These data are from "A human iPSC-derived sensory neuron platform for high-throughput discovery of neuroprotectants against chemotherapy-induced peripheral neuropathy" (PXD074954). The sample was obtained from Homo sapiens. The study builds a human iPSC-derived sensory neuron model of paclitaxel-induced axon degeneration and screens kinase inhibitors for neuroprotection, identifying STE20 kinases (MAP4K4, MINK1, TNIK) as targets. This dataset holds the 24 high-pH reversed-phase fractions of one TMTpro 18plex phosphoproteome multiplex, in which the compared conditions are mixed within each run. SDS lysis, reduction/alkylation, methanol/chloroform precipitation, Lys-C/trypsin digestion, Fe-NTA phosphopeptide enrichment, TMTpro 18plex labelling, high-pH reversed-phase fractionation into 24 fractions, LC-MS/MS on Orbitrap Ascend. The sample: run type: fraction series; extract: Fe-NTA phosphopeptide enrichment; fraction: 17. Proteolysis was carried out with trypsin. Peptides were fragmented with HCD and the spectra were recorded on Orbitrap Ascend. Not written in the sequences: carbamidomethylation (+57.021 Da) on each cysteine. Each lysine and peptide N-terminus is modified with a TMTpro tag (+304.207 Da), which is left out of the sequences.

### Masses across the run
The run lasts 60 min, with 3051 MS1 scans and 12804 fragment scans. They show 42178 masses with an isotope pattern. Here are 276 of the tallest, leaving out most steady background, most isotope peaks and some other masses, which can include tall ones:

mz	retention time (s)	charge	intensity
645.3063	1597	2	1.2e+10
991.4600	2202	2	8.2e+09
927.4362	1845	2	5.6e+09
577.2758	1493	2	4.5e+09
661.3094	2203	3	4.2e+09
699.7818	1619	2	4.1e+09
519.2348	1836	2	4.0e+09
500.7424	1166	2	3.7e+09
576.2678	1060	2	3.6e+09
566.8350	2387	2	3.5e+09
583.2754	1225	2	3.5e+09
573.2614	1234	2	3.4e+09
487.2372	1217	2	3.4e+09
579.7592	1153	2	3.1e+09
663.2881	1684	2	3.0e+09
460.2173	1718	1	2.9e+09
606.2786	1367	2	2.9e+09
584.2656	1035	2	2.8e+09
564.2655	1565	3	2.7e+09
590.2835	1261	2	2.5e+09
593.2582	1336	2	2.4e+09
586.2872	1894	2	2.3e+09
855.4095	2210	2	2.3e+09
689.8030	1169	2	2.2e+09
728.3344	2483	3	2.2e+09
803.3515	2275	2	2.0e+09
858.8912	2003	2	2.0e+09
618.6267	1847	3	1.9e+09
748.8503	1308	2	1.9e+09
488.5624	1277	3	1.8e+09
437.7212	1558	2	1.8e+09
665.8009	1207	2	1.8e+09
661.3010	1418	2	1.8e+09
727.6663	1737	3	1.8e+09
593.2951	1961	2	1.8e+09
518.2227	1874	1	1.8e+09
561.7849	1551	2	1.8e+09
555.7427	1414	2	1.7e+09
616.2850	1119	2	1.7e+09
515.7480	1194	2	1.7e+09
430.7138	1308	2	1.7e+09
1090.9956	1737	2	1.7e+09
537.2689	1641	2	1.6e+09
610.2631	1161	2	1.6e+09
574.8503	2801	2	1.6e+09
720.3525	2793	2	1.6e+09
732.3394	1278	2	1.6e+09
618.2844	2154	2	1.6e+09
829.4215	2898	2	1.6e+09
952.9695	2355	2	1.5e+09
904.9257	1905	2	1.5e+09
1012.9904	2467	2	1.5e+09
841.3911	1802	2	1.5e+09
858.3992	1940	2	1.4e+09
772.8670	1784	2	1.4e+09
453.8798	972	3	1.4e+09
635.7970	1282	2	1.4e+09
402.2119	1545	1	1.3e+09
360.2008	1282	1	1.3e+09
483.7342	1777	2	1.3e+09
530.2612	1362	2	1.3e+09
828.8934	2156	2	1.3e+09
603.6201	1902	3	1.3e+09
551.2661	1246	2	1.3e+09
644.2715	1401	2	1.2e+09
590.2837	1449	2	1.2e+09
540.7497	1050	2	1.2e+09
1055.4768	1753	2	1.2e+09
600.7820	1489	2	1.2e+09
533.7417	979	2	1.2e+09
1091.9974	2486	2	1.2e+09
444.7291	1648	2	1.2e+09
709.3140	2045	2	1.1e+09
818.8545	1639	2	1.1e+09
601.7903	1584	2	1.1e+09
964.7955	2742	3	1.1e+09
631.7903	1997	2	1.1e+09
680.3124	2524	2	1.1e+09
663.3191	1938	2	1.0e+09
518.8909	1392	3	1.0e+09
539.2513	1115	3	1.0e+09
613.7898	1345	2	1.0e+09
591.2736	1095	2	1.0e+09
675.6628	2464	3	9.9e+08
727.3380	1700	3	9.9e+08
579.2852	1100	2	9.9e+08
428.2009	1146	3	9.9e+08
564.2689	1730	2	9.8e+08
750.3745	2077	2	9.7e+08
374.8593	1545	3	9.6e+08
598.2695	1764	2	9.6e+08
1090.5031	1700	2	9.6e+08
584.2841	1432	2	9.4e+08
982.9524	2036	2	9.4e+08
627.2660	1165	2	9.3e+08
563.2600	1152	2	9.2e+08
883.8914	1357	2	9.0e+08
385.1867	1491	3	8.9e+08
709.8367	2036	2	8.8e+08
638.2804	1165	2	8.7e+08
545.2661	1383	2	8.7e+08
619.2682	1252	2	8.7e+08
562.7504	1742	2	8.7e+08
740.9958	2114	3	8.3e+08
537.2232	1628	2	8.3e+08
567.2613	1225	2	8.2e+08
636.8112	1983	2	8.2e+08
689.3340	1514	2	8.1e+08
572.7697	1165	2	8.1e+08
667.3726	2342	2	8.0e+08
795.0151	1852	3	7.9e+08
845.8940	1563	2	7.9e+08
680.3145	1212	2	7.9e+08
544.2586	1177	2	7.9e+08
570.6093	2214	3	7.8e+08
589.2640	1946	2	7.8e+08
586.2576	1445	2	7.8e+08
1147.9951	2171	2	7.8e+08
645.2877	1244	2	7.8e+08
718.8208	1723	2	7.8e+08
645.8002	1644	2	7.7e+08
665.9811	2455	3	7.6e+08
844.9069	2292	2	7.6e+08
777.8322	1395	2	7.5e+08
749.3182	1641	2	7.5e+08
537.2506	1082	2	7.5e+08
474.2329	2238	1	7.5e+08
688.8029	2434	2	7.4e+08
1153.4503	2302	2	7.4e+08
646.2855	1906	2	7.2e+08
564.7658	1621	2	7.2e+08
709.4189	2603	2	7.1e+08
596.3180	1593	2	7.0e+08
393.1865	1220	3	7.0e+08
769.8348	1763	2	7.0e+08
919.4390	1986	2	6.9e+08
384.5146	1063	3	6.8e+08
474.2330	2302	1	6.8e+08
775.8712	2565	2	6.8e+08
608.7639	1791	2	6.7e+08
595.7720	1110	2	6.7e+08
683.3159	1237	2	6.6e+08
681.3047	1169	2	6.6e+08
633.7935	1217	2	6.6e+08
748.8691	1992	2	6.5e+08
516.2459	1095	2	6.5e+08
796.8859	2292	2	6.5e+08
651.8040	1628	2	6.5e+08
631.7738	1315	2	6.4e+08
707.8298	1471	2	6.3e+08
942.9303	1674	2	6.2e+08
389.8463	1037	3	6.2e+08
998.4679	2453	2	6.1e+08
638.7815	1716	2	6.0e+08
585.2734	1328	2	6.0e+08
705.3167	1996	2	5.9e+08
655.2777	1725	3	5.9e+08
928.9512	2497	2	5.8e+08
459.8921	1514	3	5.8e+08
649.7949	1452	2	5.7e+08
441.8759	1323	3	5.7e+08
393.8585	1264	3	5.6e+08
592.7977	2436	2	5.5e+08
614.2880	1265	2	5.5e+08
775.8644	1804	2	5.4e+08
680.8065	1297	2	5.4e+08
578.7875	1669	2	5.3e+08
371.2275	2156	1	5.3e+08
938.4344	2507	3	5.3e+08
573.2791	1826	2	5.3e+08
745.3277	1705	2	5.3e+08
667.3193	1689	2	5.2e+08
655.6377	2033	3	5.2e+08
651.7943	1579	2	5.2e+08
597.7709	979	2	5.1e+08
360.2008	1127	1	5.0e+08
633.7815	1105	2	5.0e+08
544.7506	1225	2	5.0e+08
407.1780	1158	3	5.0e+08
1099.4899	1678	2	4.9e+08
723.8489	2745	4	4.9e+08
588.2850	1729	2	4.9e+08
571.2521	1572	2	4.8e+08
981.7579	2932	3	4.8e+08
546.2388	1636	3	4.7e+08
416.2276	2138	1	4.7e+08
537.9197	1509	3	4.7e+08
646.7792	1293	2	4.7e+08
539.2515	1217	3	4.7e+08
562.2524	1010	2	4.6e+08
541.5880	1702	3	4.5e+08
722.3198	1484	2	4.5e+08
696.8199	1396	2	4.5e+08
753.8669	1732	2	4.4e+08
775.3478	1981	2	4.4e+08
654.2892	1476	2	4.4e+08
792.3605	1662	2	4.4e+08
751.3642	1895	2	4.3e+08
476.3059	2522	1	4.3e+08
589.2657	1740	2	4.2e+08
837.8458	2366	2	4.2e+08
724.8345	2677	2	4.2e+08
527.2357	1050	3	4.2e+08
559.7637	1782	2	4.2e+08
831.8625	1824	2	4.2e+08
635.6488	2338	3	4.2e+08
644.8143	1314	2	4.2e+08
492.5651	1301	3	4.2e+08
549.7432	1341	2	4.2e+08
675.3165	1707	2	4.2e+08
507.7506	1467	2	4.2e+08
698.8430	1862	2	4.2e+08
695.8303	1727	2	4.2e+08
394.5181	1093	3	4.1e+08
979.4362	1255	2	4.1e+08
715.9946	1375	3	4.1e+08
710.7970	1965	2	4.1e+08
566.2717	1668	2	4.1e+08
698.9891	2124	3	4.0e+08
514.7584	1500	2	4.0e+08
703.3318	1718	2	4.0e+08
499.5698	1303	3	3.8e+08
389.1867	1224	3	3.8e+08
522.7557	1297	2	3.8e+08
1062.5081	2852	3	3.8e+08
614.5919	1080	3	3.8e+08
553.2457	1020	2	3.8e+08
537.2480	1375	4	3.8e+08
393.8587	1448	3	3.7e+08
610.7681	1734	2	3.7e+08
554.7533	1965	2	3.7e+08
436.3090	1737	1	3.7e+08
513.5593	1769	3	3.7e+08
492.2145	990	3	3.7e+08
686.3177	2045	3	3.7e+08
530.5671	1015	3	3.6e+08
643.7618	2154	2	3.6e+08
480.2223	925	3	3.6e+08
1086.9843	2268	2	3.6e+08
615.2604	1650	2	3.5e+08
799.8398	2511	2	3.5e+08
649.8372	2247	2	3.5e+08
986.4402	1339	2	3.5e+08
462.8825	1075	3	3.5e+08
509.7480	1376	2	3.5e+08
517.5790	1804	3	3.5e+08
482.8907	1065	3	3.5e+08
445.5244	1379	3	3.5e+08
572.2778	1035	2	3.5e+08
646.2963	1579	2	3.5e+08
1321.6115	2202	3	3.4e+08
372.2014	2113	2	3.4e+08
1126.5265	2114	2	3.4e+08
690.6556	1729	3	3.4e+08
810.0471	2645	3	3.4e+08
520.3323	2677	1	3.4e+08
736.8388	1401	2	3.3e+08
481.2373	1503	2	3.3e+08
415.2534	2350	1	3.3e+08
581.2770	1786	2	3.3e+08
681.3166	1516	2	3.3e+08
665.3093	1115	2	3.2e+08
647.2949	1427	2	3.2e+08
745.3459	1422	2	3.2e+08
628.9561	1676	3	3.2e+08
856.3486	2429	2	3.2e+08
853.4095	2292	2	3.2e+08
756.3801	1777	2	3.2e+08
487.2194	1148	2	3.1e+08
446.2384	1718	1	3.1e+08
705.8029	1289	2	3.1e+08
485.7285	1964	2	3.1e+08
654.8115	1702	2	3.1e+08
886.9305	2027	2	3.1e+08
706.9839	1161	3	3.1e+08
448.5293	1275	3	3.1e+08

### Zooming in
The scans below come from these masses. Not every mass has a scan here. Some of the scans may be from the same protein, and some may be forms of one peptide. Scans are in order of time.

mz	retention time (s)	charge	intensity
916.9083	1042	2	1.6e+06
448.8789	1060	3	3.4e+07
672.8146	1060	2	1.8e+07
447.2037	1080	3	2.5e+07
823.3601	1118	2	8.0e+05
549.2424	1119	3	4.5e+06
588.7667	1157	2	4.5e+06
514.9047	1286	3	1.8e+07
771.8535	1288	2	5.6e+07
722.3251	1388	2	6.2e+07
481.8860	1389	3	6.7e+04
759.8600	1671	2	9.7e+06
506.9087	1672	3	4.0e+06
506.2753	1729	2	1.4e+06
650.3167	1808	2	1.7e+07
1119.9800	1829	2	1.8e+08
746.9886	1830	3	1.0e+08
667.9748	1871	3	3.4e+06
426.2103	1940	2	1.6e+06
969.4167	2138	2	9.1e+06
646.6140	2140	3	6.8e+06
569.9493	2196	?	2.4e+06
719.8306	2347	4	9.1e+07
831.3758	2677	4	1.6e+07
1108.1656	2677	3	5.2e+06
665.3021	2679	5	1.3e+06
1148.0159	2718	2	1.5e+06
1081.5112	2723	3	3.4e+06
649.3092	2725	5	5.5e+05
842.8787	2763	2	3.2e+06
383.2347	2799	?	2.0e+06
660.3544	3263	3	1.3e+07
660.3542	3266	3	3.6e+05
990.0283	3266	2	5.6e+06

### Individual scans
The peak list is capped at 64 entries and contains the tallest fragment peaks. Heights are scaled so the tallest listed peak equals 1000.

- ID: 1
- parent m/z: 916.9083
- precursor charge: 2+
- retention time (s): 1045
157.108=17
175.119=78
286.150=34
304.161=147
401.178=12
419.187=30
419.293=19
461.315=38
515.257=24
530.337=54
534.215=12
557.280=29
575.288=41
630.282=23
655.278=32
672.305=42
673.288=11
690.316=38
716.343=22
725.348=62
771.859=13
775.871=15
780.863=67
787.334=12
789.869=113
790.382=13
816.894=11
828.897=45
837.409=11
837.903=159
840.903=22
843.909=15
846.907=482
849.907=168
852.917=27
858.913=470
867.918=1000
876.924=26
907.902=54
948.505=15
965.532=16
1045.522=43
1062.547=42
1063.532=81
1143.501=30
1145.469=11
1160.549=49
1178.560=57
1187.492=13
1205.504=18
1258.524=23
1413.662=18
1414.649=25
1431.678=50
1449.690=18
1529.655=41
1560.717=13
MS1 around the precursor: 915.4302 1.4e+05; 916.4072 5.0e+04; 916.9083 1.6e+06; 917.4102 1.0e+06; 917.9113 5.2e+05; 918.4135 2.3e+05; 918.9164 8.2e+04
Top candidate: RS(+79.97)PSSEDDRDER (prob. 0.90)
Matched peaks: y1-H2O 157.108 | y1 175.119 | y2-H2O 286.150 | y2 304.161 | y3-H2O 401.178 | y3 419.187 | b1 461.315 | b2-H3PO4 530.337 | y4-H2O 557.280 | y4 575.288 | y5-H2O 672.305 | y5-NH3 673.288 | y5 690.316 | b10-H3PO4^2+ 716.343 | b11-H3PO4^2+ 780.863 | y6-H2O 787.334 | parent-H3PO4^2+ 867.918 | parent-H2O^2+ 907.902 | b7-H3PO4 1045.522 | b7 1143.501 | b8-H3PO4 1160.549 | y10-H2O 1187.492 | y10 1205.504 | b8 1258.524 | b10-H3PO4 1431.678 | b10 1529.655 | b11-H3PO4 1560.717

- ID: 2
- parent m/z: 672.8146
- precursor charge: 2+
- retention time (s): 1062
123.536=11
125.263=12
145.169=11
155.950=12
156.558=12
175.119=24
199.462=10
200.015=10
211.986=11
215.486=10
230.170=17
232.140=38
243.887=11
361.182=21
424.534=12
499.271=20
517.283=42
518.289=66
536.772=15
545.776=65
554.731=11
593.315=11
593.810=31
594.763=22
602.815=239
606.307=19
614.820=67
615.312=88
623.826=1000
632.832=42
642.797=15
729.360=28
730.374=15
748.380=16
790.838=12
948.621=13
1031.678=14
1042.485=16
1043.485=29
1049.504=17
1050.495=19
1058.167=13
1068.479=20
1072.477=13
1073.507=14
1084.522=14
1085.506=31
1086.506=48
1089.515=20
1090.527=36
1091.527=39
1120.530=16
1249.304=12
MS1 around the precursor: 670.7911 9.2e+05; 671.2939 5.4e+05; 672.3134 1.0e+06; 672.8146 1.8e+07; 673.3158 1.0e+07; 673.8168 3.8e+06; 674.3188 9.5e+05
Top candidate: SGS(+79.97)PDREGR (prob. 0.70); else S(+79.97)GSPDREGR (prob. 0.30)
The site of the modification is ambiguous.
Matched peaks (first sequence): y1 175.119 | y2 232.140 | y3 361.182 | y4-H2O 499.271 | y4 517.283 | b3-H3PO4 518.289 | b8-H3PO4^2+ 536.772 | parent-H3PO4^2+ 623.826 | y6 729.360 | b5-H3PO4 730.374

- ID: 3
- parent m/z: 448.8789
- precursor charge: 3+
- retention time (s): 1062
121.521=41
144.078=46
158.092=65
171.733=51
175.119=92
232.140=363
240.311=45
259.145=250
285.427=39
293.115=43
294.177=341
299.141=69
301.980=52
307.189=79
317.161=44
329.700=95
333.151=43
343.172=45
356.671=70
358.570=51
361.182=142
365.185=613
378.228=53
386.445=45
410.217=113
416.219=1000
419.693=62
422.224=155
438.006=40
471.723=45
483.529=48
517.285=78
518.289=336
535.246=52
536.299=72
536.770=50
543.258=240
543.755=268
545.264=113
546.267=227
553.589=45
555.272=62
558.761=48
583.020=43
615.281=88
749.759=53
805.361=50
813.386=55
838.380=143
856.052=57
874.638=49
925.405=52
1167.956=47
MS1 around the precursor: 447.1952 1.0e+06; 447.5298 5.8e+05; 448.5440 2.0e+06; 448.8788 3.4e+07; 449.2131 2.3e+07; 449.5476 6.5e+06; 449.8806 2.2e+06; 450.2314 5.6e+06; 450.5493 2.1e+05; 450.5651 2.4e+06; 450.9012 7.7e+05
Top candidate: SGS(+79.97)PDREGR (prob. 0.85); else S(+79.97)GSPDREGR (prob. 0.10)
The site of the modification is ambiguous.
Matched peaks (first sequence): y1-NH3 158.092 | y1 175.119 | y2 232.140 | y4^2+ 259.145 | y3-H2O 343.172 | y6-NH3^2+ 356.671 | y3 361.182 | y6^2+ 365.185 | parent-H3PO4^3+ 416.219 | y4 517.285 | b3-H3PO4 518.289 | b8-H3PO4^2+ 536.770 | y5-NH3 615.281

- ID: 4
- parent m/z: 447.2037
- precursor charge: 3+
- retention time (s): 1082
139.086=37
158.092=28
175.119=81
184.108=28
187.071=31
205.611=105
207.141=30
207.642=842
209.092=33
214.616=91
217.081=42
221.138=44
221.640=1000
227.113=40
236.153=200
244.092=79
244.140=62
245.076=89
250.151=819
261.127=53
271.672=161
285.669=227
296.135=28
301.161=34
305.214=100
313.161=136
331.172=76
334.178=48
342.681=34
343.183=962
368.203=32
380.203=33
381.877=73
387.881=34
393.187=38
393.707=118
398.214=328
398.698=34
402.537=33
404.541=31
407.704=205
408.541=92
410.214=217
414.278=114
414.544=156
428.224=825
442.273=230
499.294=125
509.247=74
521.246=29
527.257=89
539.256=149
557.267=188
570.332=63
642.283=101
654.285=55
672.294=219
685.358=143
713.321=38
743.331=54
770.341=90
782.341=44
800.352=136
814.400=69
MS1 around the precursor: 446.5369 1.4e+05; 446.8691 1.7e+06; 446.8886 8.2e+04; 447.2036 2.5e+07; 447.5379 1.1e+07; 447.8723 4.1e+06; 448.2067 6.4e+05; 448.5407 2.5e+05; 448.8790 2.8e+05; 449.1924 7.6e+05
Top candidate: HGADEPSS(+79.97)R (prob. 0.70); else HGADEPS(+79.97)SR (prob. 0.30)
The site of the modification is ambiguous.
Matched peaks (first sequence): y1-NH3 158.092 | y1 175.119 | AD internal 187.071 | y4-H3PO4^2+ 214.616 | DE-CO internal 217.081 | b1^2+ 221.640 | GAD internal 244.092 | y2-H3PO4 244.140 | DE internal 245.076 | b2^2+ 250.151 | b3^2+ 285.669 | cleaved tag 305.214 | y3-H3PO4 331.172 | b4-H2O^2+ 334.178 | b4^2+ 343.183 | b5-H2O^2+ 398.698 | b5^2+ 407.704 | a1 414.278 | parent-H3PO4^3+ 414.544 | y4-H3PO4 428.224 | b1 442.273 | b2 499.294 | y5-H3PO4 557.267 | b3 570.332 | y6-H3PO4 672.294 | b4 685.358 | y7-H3PO4 743.331 | y8-H3PO4 800.352 | b5 814.400

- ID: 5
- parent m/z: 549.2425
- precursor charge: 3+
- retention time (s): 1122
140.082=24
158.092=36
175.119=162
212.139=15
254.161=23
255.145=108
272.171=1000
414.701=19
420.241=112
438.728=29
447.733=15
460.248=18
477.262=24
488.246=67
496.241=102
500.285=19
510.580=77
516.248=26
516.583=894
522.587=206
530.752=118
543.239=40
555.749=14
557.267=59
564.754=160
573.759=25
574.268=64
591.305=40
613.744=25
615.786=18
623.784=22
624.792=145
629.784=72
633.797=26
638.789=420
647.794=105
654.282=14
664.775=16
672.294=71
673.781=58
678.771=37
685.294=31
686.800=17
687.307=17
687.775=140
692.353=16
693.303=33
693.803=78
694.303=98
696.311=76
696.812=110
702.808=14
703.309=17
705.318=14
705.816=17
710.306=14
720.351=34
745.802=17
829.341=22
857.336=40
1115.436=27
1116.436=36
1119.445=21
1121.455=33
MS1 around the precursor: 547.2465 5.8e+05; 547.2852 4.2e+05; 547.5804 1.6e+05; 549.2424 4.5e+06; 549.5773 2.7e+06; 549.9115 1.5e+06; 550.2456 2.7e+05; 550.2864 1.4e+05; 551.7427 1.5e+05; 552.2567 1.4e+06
Top candidate: DGNERDS(+79.97)SEPR (prob. 0.99)
Matched peaks: y1-NH3 158.092 | y1 175.119 | y2-H2O 254.161 | y2-NH3 255.145 | y2 272.171 | y7-H3PO4^2+ 414.701 | b1 420.241 | b5^2+ 438.728 | b2 477.262 | y4 488.246 | b6^2+ 496.241 | parent-H3PO4^3+ 516.583 | b7-H3PO4^2+ 530.752 | parent-H2O^3+ 543.239 | y5-H3PO4 557.267 | y10-H3PO4^2+ 564.754 | b3 591.305 | y10^2+ 613.744 | b9-H3PO4^2+ 638.789 | y6-H3PO4 672.294 | b9-H2O^2+ 678.771 | b9^2+ 687.775 | a4 692.353 | b4 720.351

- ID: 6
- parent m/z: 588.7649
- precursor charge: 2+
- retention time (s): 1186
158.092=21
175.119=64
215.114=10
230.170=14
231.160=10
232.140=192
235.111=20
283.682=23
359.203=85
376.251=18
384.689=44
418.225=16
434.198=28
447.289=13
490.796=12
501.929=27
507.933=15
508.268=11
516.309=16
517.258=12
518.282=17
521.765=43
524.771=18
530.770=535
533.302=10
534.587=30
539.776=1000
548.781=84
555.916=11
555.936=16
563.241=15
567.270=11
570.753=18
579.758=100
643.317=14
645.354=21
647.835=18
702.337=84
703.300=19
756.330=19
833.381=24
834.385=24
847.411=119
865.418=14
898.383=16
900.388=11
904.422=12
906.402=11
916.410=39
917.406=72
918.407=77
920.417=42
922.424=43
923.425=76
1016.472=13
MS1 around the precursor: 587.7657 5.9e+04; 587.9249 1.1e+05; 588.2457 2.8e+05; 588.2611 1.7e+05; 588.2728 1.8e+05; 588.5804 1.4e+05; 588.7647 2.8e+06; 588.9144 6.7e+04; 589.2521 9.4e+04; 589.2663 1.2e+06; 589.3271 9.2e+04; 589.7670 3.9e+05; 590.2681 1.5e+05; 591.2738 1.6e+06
Top candidate: AAS(+79.97)ESDGR (prob. 0.99)
Matched peaks: y1-NH3 158.092 | y1 175.119 | y2-NH3 215.114 | y2 232.140 | b1 376.251 | y4 434.198 | b2 447.289 | b3-H3PO4 516.309 | parent-H3PO4^2+ 539.776 | y5 563.241 | parent-H2O^2+ 579.758 | b4-H3PO4 645.354 | y7-H3PO4 703.300 | b6-H3PO4 847.411

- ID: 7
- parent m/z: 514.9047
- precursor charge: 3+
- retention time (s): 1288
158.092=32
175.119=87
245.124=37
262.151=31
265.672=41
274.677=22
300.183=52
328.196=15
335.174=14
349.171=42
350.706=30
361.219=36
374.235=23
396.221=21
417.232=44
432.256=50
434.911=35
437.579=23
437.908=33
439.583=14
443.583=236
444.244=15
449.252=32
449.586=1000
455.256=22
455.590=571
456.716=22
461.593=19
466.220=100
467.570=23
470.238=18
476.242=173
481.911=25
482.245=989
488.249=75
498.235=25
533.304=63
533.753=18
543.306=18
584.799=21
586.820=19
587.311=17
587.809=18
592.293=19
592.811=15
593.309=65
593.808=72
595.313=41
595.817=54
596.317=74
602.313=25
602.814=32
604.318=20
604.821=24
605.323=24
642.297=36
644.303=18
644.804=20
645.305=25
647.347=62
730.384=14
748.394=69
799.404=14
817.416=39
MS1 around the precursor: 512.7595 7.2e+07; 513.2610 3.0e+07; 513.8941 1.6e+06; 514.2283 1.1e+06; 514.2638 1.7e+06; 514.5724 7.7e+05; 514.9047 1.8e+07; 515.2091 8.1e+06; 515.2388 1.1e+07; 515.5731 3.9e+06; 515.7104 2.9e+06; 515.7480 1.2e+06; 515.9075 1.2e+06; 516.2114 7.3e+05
Top candidate: S(+79.97)RS(+79.97)TNTAVSR (prob. 0.98)
Matched peaks: y1-NH3 158.092 | y1 175.119 | y2-NH3 245.124 | y2 262.151 | b2-H3PO4^2+ 265.672 | b3-H3PO4^2+ 349.171 | y3 361.219 | y4 432.256 | b5-H3PO4^2+ 456.716 | parent-H3PO4^3+ 482.245 | y5 533.304 | b8-H3PO4^2+ 592.293 | y6 647.347 | y7-H2O 730.384 | y7 748.394 | y8-H3PO4 817.416

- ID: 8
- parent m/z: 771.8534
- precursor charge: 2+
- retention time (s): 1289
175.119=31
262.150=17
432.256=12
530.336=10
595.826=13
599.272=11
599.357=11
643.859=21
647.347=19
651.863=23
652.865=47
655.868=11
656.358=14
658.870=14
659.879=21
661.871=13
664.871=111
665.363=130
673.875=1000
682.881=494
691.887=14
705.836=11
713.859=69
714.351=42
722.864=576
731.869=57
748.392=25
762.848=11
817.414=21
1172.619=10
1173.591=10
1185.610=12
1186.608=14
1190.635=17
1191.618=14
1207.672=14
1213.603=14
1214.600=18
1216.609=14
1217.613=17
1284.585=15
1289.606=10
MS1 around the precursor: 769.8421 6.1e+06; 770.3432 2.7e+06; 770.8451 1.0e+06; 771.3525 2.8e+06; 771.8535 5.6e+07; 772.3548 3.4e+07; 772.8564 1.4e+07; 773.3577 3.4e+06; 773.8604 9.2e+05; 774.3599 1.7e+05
The same neutral mass as scan 7, in a different charge state and at about the same time. Recurring here: that scan's y1, y2, y4, y6 and y7.
Top candidate: S(+79.97)RS(+79.97)TNTAVSR (prob. 0.95)
Matched peaks: y1 175.119 | y2 262.150 | y4 432.256 | b2-H3PO4 530.336 | y6 647.347 | parent-H3PO4^2+ 722.864 | y7 748.392 | parent-H2O^2+ 762.848 | y8-H3PO4 817.414

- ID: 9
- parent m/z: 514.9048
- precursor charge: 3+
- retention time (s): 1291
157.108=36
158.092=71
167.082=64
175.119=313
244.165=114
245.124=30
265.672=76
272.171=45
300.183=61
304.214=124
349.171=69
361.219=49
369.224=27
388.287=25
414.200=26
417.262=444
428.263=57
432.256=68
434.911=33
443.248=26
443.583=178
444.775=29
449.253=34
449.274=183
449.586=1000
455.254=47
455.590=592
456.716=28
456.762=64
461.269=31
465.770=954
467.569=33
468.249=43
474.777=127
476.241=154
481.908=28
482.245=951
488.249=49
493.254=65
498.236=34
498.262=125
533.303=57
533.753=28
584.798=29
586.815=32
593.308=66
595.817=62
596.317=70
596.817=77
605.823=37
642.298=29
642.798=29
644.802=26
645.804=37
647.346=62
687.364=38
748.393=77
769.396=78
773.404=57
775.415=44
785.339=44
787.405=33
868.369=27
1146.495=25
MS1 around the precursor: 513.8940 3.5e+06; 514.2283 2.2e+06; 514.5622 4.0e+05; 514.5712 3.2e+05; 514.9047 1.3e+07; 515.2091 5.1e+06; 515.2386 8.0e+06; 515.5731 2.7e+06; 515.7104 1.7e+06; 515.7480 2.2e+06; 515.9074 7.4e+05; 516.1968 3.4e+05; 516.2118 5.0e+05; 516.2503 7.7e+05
The same precursor as scan 7 and at about the same time. Recurring here: scan 7's y1, y3, y4, y5, y6 and y7.
Top candidate: S(+79.97)RS(+79.97)TNTAVSR (prob. 0.98)
Matched peaks: y1-H2O 157.108 | y1-NH3 158.092 | y1 175.119 | y2-NH3 245.124 | b2-H3PO4^2+ 265.672 | b3-H3PO4^2+ 349.171 | y3 361.219 | y4 432.256 | b5-H3PO4^2+ 456.716 | parent-H3PO4^3+ 482.245 | y5 533.303 | y6 647.346 | y7 748.393

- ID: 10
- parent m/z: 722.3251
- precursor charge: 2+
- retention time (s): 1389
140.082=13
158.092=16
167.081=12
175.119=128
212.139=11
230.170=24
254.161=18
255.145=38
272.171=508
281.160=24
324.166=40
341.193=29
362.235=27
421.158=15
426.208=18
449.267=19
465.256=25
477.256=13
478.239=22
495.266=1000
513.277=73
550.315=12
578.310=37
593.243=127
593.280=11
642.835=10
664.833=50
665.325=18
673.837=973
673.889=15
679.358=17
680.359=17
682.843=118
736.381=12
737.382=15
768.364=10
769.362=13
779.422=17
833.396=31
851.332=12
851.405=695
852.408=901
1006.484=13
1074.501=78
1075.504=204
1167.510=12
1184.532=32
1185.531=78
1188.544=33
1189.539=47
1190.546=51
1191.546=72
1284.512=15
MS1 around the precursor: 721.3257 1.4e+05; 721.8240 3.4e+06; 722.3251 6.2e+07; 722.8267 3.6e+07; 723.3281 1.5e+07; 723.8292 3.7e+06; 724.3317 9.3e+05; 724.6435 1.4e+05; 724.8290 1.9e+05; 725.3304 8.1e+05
Top candidate: GSETGDPGS(+79.97)PR (prob. 0.99)
Matched peaks: y1-NH3 158.092 | y1 175.119 | y2-H2O 254.161 | y2-NH3 255.145 | y2 272.171 | y3-H3PO4 341.193 | b1 362.235 | y3-H2O 421.158 | b2 449.267 | y5-H3PO4 495.266 | a3 550.315 | b3 578.310 | y5 593.243 | b4 679.358 | b5 736.381 | y8-H3PO4 768.364 | b6-H2O 833.396 | b6 851.405 | b9-H3PO4 1074.501

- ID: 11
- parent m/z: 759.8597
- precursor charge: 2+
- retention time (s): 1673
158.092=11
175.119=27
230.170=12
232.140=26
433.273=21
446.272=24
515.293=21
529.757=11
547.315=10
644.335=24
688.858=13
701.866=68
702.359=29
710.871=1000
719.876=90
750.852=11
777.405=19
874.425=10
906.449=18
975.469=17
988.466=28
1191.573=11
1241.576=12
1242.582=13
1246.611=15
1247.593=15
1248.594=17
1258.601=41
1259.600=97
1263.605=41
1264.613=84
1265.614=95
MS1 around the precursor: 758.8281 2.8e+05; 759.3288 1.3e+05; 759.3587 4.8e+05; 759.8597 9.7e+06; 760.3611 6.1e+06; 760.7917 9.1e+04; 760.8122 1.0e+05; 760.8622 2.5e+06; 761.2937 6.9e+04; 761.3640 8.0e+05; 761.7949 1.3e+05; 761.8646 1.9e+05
Top candidate: QNTEES(+79.97)TIGR (prob. 0.98)
Matched peaks: y1-NH3 158.092 | y1 175.119 | y2 232.140 | b1 433.273 | y4 446.272 | y5-H3PO4 515.293 | b2 547.315 | y6-H3PO4 644.335 | parent-H3PO4^2+ 710.871 | parent-H2O^2+ 750.852 | b4 777.405 | y8-H3PO4 874.425 | b5 906.449 | b6-H3PO4 975.469 | y9-H3PO4 988.466 | b9-H3PO4 1246.611

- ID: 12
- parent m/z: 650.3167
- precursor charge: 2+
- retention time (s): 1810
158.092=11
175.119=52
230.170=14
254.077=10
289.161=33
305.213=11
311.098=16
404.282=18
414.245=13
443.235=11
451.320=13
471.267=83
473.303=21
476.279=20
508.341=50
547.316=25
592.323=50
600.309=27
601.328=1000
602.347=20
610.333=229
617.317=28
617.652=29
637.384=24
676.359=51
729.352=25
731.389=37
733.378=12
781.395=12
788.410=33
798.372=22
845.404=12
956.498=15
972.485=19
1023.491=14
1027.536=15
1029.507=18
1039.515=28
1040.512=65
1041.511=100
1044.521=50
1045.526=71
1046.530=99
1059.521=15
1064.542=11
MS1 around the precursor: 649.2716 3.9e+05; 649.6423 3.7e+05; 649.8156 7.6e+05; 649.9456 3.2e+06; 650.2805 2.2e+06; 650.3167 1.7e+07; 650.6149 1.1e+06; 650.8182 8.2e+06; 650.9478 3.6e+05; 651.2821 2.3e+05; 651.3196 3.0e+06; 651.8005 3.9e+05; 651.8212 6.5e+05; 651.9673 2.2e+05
Top candidate: VS(+79.97)EEGPAAR (prob. 0.99)
Matched peaks: y1-NH3 158.092 | y1 175.119 | cleaved tag 305.213 | b1 404.282 | y4 414.245 | y5 471.267 | b2-H3PO4 473.303 | y6 600.309 | parent-H3PO4^2+ 601.328 | b3-H3PO4 602.347 | y7 729.352 | b4-H3PO4 731.389 | b5-H3PO4 788.410 | y8-H3PO4 798.372 | b7-H3PO4 956.498 | b8-H3PO4 1027.536

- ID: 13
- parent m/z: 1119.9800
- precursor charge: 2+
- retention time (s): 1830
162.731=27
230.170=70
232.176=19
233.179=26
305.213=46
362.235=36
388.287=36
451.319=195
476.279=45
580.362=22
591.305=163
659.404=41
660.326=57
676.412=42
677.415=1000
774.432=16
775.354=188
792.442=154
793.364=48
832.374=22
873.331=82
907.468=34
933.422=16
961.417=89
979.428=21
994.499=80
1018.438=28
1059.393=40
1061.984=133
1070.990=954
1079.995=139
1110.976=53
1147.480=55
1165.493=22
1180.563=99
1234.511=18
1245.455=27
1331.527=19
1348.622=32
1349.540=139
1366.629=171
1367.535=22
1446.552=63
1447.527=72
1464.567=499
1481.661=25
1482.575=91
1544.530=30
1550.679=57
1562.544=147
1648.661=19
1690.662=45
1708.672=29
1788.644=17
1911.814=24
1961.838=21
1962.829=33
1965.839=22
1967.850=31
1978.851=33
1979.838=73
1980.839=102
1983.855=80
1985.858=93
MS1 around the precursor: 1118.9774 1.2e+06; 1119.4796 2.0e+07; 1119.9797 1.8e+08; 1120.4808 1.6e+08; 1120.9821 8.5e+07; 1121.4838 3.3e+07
Top candidate: GNDS(+79.97)DGEGESDDPEK (prob. 0.99)
Matched peaks: cleaved tag 305.213 | b1 362.235 | y1 451.319 | b2 476.279 | y2 580.362 | b3 591.305 | y3-H2O 659.404 | b4-H3PO4 660.326 | y3 677.415 | y4-H2O 774.432 | b5-H3PO4 775.354 | y4 792.442 | b6-H3PO4 832.374 | b5 873.331 | y5 907.468 | b7-H3PO4 961.417 | y6 994.499 | b8-H3PO4 1018.438 | b7 1059.393 | parent-H3PO4^2+ 1070.990 | parent-H2O^2+ 1110.976 | b9-H3PO4 1147.480 | y8 1180.563 | b10-H3PO4 1234.511 | b9 1245.455 | y10-H2O 1348.622 | b11-H3PO4 1349.540 | y10 1366.629 | b11 1447.527 | b12-H3PO4 1464.567 | y11 1481.661 | b12-H2O 1544.530 | y12-H3PO4 1550.679 | b12 1562.544 | y12 1648.661 | b14-H3PO4 1690.662 | b14 1788.644

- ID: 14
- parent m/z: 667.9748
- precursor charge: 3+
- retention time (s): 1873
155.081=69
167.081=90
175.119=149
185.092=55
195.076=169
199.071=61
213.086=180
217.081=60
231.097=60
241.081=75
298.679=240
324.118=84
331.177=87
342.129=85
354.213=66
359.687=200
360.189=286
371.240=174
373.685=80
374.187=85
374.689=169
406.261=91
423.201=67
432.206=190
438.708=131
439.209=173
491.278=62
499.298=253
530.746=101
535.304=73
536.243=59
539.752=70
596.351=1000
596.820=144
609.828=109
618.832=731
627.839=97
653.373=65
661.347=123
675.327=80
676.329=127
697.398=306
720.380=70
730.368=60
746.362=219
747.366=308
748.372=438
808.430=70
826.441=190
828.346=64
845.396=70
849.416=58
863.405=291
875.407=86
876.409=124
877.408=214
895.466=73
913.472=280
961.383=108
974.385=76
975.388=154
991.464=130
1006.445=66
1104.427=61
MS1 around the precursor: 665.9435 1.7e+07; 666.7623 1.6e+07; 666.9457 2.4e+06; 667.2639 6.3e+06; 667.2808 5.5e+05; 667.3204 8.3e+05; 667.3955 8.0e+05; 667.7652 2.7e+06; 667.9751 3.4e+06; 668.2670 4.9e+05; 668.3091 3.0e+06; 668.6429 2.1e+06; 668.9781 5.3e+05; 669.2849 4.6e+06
Top candidate: TES(+79.97)GSDQSETPGAPVR (prob. 0.95)
Matched peaks: PG internal 155.081 | y1 175.119 | SE-H2O internal 199.071 | ET-H2O internal 213.086 | SE internal 217.081 | ET internal 231.097 | y6^2+ 298.679 | y3-NH3 354.213 | y3 371.240 | b1 406.261 | y5 499.298 | b2 535.304 | y6 596.351 | b4-H3PO4 661.347 | y7 697.398 | b5-H3PO4 748.372 | y8-H2O 808.430 | y8 826.441 | b5-H2O 828.346 | b6-H3PO4 863.405 | y9-H2O 895.466 | y9 913.472 | b6 961.383 | b7-H3PO4 991.464

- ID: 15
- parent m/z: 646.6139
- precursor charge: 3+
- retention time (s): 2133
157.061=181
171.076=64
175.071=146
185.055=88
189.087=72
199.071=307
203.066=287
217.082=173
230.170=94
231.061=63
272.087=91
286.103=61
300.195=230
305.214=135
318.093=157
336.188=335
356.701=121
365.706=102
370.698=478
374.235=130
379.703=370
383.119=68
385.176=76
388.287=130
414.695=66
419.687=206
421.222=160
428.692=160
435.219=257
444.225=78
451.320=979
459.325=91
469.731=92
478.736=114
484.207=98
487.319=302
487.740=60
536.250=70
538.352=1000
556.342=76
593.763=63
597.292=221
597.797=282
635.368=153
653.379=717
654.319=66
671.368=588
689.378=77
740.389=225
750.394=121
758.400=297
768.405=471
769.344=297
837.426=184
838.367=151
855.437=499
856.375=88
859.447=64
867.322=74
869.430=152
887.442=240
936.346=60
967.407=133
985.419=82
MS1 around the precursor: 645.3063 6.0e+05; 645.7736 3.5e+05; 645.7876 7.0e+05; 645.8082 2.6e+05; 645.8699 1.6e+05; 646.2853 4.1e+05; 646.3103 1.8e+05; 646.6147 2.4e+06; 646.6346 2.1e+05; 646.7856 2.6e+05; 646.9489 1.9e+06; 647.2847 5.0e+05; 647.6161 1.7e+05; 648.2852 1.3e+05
Top candidate: S(+79.97)LS(+79.97)DSESDDSK (prob. 0.99)
Matched peaks: DS-CO internal 175.071 | DS-H2O internal 185.055 | SE-CO internal 189.087 | SE-H2O internal 199.071 | DS internal 203.066 | SE internal 217.082 | DD internal 231.061 | cleaved tag 305.214 | SDD internal 318.093 | y1 451.320 | b2-H3PO4 487.319 | y2 538.352 | y3-H2O 635.368 | y3 653.379 | b3-H3PO4 654.319 | y4-H2O 750.394 | y4 768.405 | b4-H3PO4 769.344 | y5-H2O 837.426 | y5 855.437 | b5-H3PO4 856.375 | b4 867.322 | b5-H2O 936.346 | b6-H3PO4 985.419

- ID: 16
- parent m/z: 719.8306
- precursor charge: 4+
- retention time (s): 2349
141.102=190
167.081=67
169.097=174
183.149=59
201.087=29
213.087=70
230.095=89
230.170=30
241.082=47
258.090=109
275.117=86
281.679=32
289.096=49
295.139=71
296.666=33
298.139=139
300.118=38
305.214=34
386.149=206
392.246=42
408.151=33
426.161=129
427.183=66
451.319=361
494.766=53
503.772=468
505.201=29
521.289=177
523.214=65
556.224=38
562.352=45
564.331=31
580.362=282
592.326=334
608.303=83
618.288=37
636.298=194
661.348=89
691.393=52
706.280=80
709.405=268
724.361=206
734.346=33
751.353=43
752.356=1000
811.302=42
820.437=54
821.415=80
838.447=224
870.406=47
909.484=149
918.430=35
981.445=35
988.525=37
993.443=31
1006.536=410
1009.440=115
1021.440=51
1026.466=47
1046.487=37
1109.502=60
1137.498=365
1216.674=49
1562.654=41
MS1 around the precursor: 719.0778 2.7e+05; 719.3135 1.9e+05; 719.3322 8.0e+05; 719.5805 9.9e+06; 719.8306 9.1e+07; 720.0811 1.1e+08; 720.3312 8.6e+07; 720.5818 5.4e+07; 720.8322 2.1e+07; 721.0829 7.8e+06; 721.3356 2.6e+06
Top candidate: SEACPCQPDSGS(+79.97)PLPAEEEK (prob. 0.75); else SEACPCQPDS(+79.97)GSPLPAEEEK (prob. 0.25)
The site of the modification is ambiguous.
Matched peaks (first sequence): PA-CO internal 141.102 | PA internal 169.097 | EA internal 201.087 | PD internal 213.087 | CP-CO internal 230.095 | CP internal 258.090 | y2-H2O^2+ 281.679 | CQ internal 289.096 | PAE internal 298.139 | PDS internal 300.118 | cleaved tag 305.214 | PCQ internal 386.149 | b1 392.246 | PAEE internal 427.183 | y1 451.319 | y6-H2O^2+ 494.766 | y6^2+ 503.772 | b2 521.289 | PAEEE internal 556.224 | y2-H2O 562.352 | a3 564.331 | y2 580.362 | b3 592.326 | y3-H2O 691.393 | y3 709.405 | a4 724.361 | b4-H2O 734.346 | b4 752.356 | y4-H2O 820.437 | y4-NH3 821.415 | y4 838.447 | y13^2+ 870.406 | y5 909.484 | a6 981.445 | y6-H2O 988.525 | y6 1006.536 | b6 1009.440 | a7 1109.502 | b7 1137.498 | y8 1216.674 | b12-H3PO4 1562.654

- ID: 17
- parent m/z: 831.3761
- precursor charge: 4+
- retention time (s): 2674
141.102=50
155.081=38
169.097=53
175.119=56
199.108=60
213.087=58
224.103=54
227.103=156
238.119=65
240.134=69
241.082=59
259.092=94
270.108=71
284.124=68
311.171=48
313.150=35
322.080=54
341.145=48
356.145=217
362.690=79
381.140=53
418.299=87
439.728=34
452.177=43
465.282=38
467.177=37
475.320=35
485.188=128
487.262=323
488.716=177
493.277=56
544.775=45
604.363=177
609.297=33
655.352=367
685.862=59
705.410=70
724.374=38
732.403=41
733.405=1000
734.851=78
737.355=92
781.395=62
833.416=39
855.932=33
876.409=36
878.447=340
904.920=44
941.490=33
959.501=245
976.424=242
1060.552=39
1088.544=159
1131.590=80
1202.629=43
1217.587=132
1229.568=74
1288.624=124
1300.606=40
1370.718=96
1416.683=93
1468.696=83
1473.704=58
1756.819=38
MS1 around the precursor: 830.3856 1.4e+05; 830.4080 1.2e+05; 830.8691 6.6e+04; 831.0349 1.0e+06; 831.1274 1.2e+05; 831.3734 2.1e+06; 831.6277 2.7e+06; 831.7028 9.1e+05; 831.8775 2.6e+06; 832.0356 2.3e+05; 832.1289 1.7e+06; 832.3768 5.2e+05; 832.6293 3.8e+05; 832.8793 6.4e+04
Top candidate: LGEEPEEEAQGPDAPAAAS(+79.97)LPGS(+79.97)PAPSQR (prob. 0.99)
Matched peaks: AP-CO internal 141.102 | GP internal 155.081 | AP internal 169.097 | y1 175.119 | EP-CO internal 199.108 | PD internal 213.087 | EP internal 227.103 | APA internal 240.134 | EE-H2O internal 241.082 | EE internal 259.092 | GPD internal 270.108 | PDA internal 284.124 | APAA internal 311.171 | PSQ internal 313.150 | PGS(+79.97) internal 322.080 | GPDA internal 341.145 | EEP internal 356.145 | y7-H3PO4^2+ 362.690 | b1 418.299 | y9-H3PO4^2+ 439.728 | b2 475.320 | EEPE internal 485.188 | y4 487.262 | y9^2+ 488.716 | b3 604.363 | y6 655.352 | a4 705.410 | y7-H3PO4 724.374 | b4 733.405 | y15-H3PO4^2+ 734.851 | y8-H3PO4 781.395 | y18-H3PO4^2+ 876.409 | y9-H3PO4 878.447 | y19-H3PO4^2+ 904.920 | b6-H2O 941.490 | b6 959.501 | y9 976.424 | a7 1060.552 | b7 1088.544 | b8 1217.587 | y12-H3PO4 1229.568 | b9 1288.624 | y13-H3PO4 1300.606 | b10 1416.683 | y15-H3PO4 1468.696 | b11 1473.704 | b14 1756.819

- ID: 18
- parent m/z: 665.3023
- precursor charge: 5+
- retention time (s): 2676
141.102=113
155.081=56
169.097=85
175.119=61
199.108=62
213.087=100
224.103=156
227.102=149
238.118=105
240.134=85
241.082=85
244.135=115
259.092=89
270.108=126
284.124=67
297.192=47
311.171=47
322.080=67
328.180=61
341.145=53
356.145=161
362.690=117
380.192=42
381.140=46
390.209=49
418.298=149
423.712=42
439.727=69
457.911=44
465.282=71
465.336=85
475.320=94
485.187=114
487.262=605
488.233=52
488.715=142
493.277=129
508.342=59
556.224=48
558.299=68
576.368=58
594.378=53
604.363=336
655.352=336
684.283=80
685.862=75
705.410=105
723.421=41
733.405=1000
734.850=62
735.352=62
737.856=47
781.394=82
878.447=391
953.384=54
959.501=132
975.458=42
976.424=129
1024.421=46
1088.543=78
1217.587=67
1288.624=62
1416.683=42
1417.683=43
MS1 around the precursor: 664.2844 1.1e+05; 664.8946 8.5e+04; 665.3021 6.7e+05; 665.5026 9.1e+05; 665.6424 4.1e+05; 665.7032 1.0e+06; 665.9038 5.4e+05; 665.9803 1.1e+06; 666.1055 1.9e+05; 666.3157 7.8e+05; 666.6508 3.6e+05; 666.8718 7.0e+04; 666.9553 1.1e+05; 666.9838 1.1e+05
Same neutral mass as scan 17, at another charge and at about the same time. Shared peaks include that scan's b8, b9, b10, y1, y4, y6, y9 and y9^2+.
Top candidate: LGEEPEEEAQGPDAPAAAS(+79.97)LPGS(+79.97)PAPSQR (prob. 0.99)
Matched peaks: AP-CO internal 141.102 | GP internal 155.081 | AP internal 169.097 | y1 175.119 | EP-CO internal 199.108 | PD internal 213.087 | EP internal 227.102 | APA internal 240.134 | EE-H2O internal 241.082 | y4^2+ 244.135 | EE internal 259.092 | GPD internal 270.108 | PDA internal 284.124 | APAA internal 311.171 | PGS(+79.97) internal 322.080 | y6^2+ 328.180 | GPDA internal 341.145 | EEP internal 356.145 | y7-H3PO4^2+ 362.690 | y3 390.209 | b1 418.298 | y9-H3PO4^2+ 439.727 | b2 475.320 | EEPE internal 485.187 | y4 487.262 | y9^2+ 488.715 | PEEEA internal 556.224 | y5 558.299 | a3 576.368 | b3 604.363 | y6 655.352 | PEEEAQ internal 684.283 | a4 705.410 | b4 733.405 | y15-H3PO4^2+ 734.850 | y15-H3PO4^2+ isotope 735.352 | y8-H3PO4 781.394 | y9-H3PO4 878.447 | b6 959.501 | y9 976.424 | b7 1088.543 | b8 1217.587 | b9 1288.624 | b10 1416.683 | b10 isotope 1417.683

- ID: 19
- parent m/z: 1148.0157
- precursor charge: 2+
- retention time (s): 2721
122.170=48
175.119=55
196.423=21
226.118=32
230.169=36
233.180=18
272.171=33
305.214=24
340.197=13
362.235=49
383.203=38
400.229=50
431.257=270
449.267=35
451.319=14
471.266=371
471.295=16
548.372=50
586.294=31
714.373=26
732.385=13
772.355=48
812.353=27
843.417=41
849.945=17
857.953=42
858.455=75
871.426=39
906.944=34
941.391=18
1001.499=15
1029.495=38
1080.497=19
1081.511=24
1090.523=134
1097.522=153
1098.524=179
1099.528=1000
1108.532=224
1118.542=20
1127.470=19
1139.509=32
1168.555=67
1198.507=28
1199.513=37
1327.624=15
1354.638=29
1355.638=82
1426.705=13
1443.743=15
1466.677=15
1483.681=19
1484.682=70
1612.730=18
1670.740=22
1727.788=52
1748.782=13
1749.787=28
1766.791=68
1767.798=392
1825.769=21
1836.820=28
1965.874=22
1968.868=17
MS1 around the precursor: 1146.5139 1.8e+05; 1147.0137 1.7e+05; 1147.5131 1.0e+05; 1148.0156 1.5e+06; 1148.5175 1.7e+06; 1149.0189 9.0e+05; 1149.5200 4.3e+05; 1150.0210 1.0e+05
Top candidate: GS(+79.97)PGEEWAPEVGEDAPQR (prob. 0.99)
Matched peaks: y1 175.119 | cleaved tag 305.214 | b1 362.235 | y3-NH3 383.203 | y3 400.229 | b2-H3PO4 431.257 | y4 471.266 | y5 586.294 | b5-H3PO4 714.373 | y7 772.355 | b5 812.353 | b6-H3PO4 843.417 | y8 871.426 | b6 941.391 | b7-H3PO4 1029.495 | y10-NH3 1080.497 | y10 1097.522 | y10 isotope 1098.524 | b7 1127.470 | parent-NH3^2+ 1139.509 | y11 1168.555 | b8 1198.507 | b8 isotope 1199.513 | y12 1354.638 | y13 1483.681 | y14 1612.730 | y16-H2O 1748.782 | y16 1766.791

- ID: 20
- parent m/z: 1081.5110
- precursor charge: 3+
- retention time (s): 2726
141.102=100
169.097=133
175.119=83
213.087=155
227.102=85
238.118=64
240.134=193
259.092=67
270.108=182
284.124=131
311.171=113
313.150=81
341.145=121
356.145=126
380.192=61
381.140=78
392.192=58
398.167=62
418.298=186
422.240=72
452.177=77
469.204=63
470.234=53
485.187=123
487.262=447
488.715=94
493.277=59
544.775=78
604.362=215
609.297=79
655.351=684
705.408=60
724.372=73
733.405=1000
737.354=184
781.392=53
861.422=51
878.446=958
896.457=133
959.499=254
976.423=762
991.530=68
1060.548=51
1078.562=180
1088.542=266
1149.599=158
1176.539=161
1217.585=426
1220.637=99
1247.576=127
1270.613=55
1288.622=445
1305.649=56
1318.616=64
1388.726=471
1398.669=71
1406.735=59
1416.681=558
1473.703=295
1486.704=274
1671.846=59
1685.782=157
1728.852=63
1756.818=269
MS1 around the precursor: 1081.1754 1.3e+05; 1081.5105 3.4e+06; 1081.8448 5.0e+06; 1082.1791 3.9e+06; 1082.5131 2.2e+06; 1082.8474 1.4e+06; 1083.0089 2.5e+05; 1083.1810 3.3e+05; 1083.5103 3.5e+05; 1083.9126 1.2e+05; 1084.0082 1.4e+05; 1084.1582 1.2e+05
Against scan 18, this peptide measures about 79.96 Da lighter. The peaks in common include that scan's b8, b9, b10, y1, y4, y6, y9 and y9^2+.
Top candidate: LGEEPEEEAQGPDAPAAASLPGS(+79.97)PAPSQR (prob. 0.99)
Matched peaks: AP-CO internal 141.102 | AP internal 169.097 | y1 175.119 | PD internal 213.087 | EP internal 227.102 | APA internal 240.134 | EE internal 259.092 | GPD internal 270.108 | PDA internal 284.124 | APAA internal 311.171 | PSQ internal 313.150 | GPDA internal 341.145 | EEP internal 356.145 | QGPD internal 398.167 | b1 418.298 | y4-NH3 470.234 | EEPE internal 485.187 | y4 487.262 | y9^2+ 488.715 | b3 604.362 | y6 655.351 | a4 705.408 | y7-H3PO4 724.372 | b4 733.405 | y8-H3PO4 781.392 | y9-H3PO4 878.446 | b6 959.499 | y9 976.423 | y10-H3PO4 991.530 | a7 1060.548 | y11-H3PO4 1078.562 | b7 1088.542 | y12-H3PO4 1149.599 | y11 1176.539 | b8 1217.585 | y13-H3PO4 1220.637 | y12 1247.576 | b9-H2O 1270.613 | b9 1288.622 | y13 1318.616 | y15-H3PO4 1388.726 | b10-H2O 1398.669 | b10 1416.681 | b11 1473.703 | y15 1486.704 | y18-H3PO4 1671.846 | b13 1685.782 | y19-H3PO4 1728.852 | b14 1756.818

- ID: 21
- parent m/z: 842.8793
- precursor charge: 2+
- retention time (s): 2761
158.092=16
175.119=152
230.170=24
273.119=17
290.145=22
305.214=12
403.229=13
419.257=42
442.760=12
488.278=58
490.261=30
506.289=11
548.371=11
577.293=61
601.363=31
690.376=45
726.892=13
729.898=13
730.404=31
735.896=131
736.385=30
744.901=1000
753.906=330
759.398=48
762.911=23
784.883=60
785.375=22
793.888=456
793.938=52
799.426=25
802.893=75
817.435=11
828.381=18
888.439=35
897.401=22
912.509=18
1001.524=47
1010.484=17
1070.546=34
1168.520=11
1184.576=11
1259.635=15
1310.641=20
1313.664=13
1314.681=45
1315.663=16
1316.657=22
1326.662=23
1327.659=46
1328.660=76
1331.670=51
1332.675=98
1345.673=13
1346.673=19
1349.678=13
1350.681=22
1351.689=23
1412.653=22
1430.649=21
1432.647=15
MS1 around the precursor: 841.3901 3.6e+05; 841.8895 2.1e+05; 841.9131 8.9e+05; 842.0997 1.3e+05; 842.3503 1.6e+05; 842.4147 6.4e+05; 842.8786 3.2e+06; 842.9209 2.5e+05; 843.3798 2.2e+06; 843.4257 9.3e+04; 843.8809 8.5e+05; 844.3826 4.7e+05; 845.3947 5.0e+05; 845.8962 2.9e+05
Top candidate: NS(+79.97)LES(+79.97)ISSIDR (prob. 0.99)
Matched peaks: y1-NH3 158.092 | y1 175.119 | y2-NH3 273.119 | y2 290.145 | cleaved tag 305.214 | y3 403.229 | b1 419.257 | b2-H3PO4 488.278 | y4 490.261 | y5 577.293 | b3-H3PO4 601.363 | y6 690.376 | b4-H3PO4 730.404 | y7-H3PO4 759.398 | parent-H3PO4^2+ 793.888 | b4 828.381 | y8-H3PO4 888.439 | b5-H3PO4 897.401 | y9-H3PO4 1001.524 | b6-H3PO4 1010.484 | y10-H3PO4 1168.520 | b10-H3PO4 1412.653

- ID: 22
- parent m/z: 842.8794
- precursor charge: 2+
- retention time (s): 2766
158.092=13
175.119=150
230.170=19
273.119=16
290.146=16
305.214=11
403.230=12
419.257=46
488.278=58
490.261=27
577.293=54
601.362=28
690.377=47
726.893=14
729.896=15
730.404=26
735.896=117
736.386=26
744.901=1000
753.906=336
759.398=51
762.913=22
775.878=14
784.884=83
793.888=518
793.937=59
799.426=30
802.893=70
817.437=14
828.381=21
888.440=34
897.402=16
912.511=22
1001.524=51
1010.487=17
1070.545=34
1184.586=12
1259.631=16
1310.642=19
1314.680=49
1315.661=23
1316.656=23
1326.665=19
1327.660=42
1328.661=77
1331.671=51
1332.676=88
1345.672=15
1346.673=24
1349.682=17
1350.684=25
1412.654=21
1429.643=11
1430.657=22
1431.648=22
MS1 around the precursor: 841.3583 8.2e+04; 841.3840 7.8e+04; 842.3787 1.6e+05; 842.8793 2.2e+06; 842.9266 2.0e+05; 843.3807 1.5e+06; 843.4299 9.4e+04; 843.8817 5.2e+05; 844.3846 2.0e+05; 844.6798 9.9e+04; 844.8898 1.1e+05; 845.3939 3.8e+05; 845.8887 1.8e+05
The same precursor as scan 21 and at about the same time. Recurring here: that scan's b1, b4, y1, y2, y3, y4, y5 and y6.
Top candidate: NS(+79.97)LES(+79.97)ISSIDR (prob. 0.99)
Matched peaks: y1-NH3 158.092 | y1 175.119 | y2-NH3 273.119 | y2 290.146 | cleaved tag 305.214 | y3 403.230 | b1 419.257 | b2-H3PO4 488.278 | y4 490.261 | y5 577.293 | b3-H3PO4 601.362 | y6 690.377 | b4-H3PO4 730.404 | y7-H3PO4 759.398 | parent-H3PO4^2+ 793.888 | b4 828.381 | y8-H3PO4 888.440 | b5-H3PO4 897.402 | y9-H3PO4 1001.524 | b6-H3PO4 1010.487 | b10-H3PO4 1412.654

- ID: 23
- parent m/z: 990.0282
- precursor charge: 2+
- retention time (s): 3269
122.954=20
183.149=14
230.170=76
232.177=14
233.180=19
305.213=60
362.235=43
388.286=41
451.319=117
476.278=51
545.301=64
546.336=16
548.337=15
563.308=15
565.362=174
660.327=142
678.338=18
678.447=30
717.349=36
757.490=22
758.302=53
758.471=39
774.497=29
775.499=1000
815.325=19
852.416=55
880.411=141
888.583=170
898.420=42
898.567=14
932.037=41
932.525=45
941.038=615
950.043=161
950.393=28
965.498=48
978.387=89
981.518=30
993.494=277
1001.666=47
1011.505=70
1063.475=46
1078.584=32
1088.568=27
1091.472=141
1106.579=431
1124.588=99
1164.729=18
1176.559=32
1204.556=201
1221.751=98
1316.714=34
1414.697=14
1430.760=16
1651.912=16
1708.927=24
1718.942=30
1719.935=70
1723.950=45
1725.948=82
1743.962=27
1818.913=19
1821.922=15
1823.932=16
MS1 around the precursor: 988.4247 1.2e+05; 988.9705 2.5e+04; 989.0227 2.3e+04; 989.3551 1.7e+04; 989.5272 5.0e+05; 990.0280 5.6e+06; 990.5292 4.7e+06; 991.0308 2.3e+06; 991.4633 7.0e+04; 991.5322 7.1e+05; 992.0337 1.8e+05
Top candidate: GNS(+79.97)DGYIIPINK (prob. 0.99)
Matched peaks: cleaved tag 305.213 | b1 362.235 | y1 451.319 | b2 476.278 | b3-H3PO4 545.301 | y2-NH3 548.337 | y2 565.362 | b4-H3PO4 660.327 | y3 678.447 | b5-H3PO4 717.349 | y4-H2O 757.490 | b4 758.302 | y4-NH3 758.471 | y4 775.499 | b5 815.325 | b6-H3PO4 880.411 | y5 888.583 | parent-H3PO4^2+ 941.038 | a6 950.393 | b6 978.387 | parent-NH3^2+ 981.518 | b7-H3PO4 993.494 | y6 1001.666 | a7 1063.475 | b7 1091.472 | b8-H3PO4 1106.579 | y7 1164.729 | a8 1176.559 | b8 1204.556 | y8 1221.751 | b10-H3PO4 1316.714 | b10 1414.697 | b11-H3PO4 1430.760

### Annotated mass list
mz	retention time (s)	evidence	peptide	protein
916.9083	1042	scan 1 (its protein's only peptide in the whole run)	RS(+79.97)PSSEDDRDER	KATNB1 (rests on one peptide)
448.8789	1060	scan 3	SGS(+79.97)PDREGR (site uncertain)	ARHGEF37
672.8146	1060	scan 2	SGS(+79.97)PDREGR (site uncertain)	ARHGEF37
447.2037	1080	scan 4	HGADEPSS(+79.97)R (site uncertain)	ARHGEF37
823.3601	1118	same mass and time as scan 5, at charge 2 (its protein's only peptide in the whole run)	DGNERDS(+79.97)SEPR	CXXC1 (rests on one peptide)
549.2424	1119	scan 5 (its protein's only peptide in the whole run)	DGNERDS(+79.97)SEPR	CXXC1 (rests on one peptide)
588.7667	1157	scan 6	AAS(+79.97)ESDGR	OSBPL5
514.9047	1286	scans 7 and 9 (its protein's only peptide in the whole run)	S(+79.97)RS(+79.97)TNTAVSR	ARGLU1 (rests on one peptide)
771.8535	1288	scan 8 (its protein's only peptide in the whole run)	S(+79.97)RS(+79.97)TNTAVSR	ARGLU1 (rests on one peptide)
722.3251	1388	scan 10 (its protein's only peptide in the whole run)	GSETGDPGS(+79.97)PR	AGAP2 (rests on one peptide)
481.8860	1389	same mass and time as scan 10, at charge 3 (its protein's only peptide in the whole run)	GSETGDPGS(+79.97)PR	AGAP2 (rests on one peptide)
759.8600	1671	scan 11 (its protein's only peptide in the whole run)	QNTEES(+79.97)TIGR	SLC39A10 (rests on one peptide)
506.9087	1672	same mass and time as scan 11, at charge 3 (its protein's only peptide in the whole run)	QNTEES(+79.97)TIGR	SLC39A10 (rests on one peptide)
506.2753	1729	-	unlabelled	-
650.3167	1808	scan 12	VS(+79.97)EEGPAAR	SCRIB
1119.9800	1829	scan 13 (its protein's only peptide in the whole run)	GNDS(+79.97)DGEGESDDPEK	VPS4B (rests on one peptide)
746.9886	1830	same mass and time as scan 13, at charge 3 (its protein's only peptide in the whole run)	GNDS(+79.97)DGEGESDDPEK	VPS4B (rests on one peptide)
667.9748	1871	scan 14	TES(+79.97)GSDQSETPGAPVR	OSBPL5
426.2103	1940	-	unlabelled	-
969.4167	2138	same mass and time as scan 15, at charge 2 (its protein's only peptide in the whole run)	S(+79.97)LS(+79.97)DSESDDSK	CBX3 (rests on one peptide)
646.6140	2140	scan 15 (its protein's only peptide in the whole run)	S(+79.97)LS(+79.97)DSESDDSK	CBX3 (rests on one peptide)
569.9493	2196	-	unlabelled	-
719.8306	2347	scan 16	SEACPCQPDSGS(+79.97)PLPAEEEK (site uncertain)	SCRIB
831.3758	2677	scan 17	LGEEPEEEAQGPDAPAAAS(+79.97)LPGS(+79.97)PAPSQR	FMN2
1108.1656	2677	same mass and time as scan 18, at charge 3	LGEEPEEEAQGPDAPAAAS(+79.97)LPGS(+79.97)PAPSQR	FMN2
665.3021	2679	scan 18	LGEEPEEEAQGPDAPAAAS(+79.97)LPGS(+79.97)PAPSQR	FMN2
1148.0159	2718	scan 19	GS(+79.97)PGEEWAPEVGEDAPQR	FMN2
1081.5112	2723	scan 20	LGEEPEEEAQGPDAPAAASLPGS(+79.97)PAPSQR	FMN2
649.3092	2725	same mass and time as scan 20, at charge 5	LGEEPEEEAQGPDAPAAASLPGS(+79.97)PAPSQR	FMN2
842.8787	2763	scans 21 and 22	NS(+79.97)LES(+79.97)ISSIDR	SCRIB
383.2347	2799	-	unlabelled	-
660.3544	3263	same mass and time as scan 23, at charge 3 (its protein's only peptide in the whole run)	GNS(+79.97)DGYIIPINK	ADGRL2 (rests on one peptide)
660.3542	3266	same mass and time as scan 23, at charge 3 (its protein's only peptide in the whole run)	GNS(+79.97)DGYIIPINK	ADGRL2 (rests on one peptide)
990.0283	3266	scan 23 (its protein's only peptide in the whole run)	GNS(+79.97)DGYIIPINK	ADGRL2 (rests on one peptide)

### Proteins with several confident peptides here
- Scans 2, 3 and 4: 2 peptides of Rho guanine nucleotide exchange factor 37 (ARHGEF37, A1IGU5). These scans cover residues 4-21 of its 675 residues.
- Scans 6 and 14: 2 peptides of Oxysterol-binding protein-related protein 5 (OSBPL5, Q9H0X9). These scans cover residues 225-232 and 323-338 of its 879 residues.
- Scans 12, 16, 21 and 22: 3 peptides of Protein scribble homolog (SCRIB, Q14160). These scans cover residues 493-512, 763-771 and 1219-1229 of its 1655 residues.
- Scans 17, 18, 19 and 20: 2 peptides of Formin-2 (FMN2, Q9NZ56). These scans cover residues 360-406 of its 1722 residues.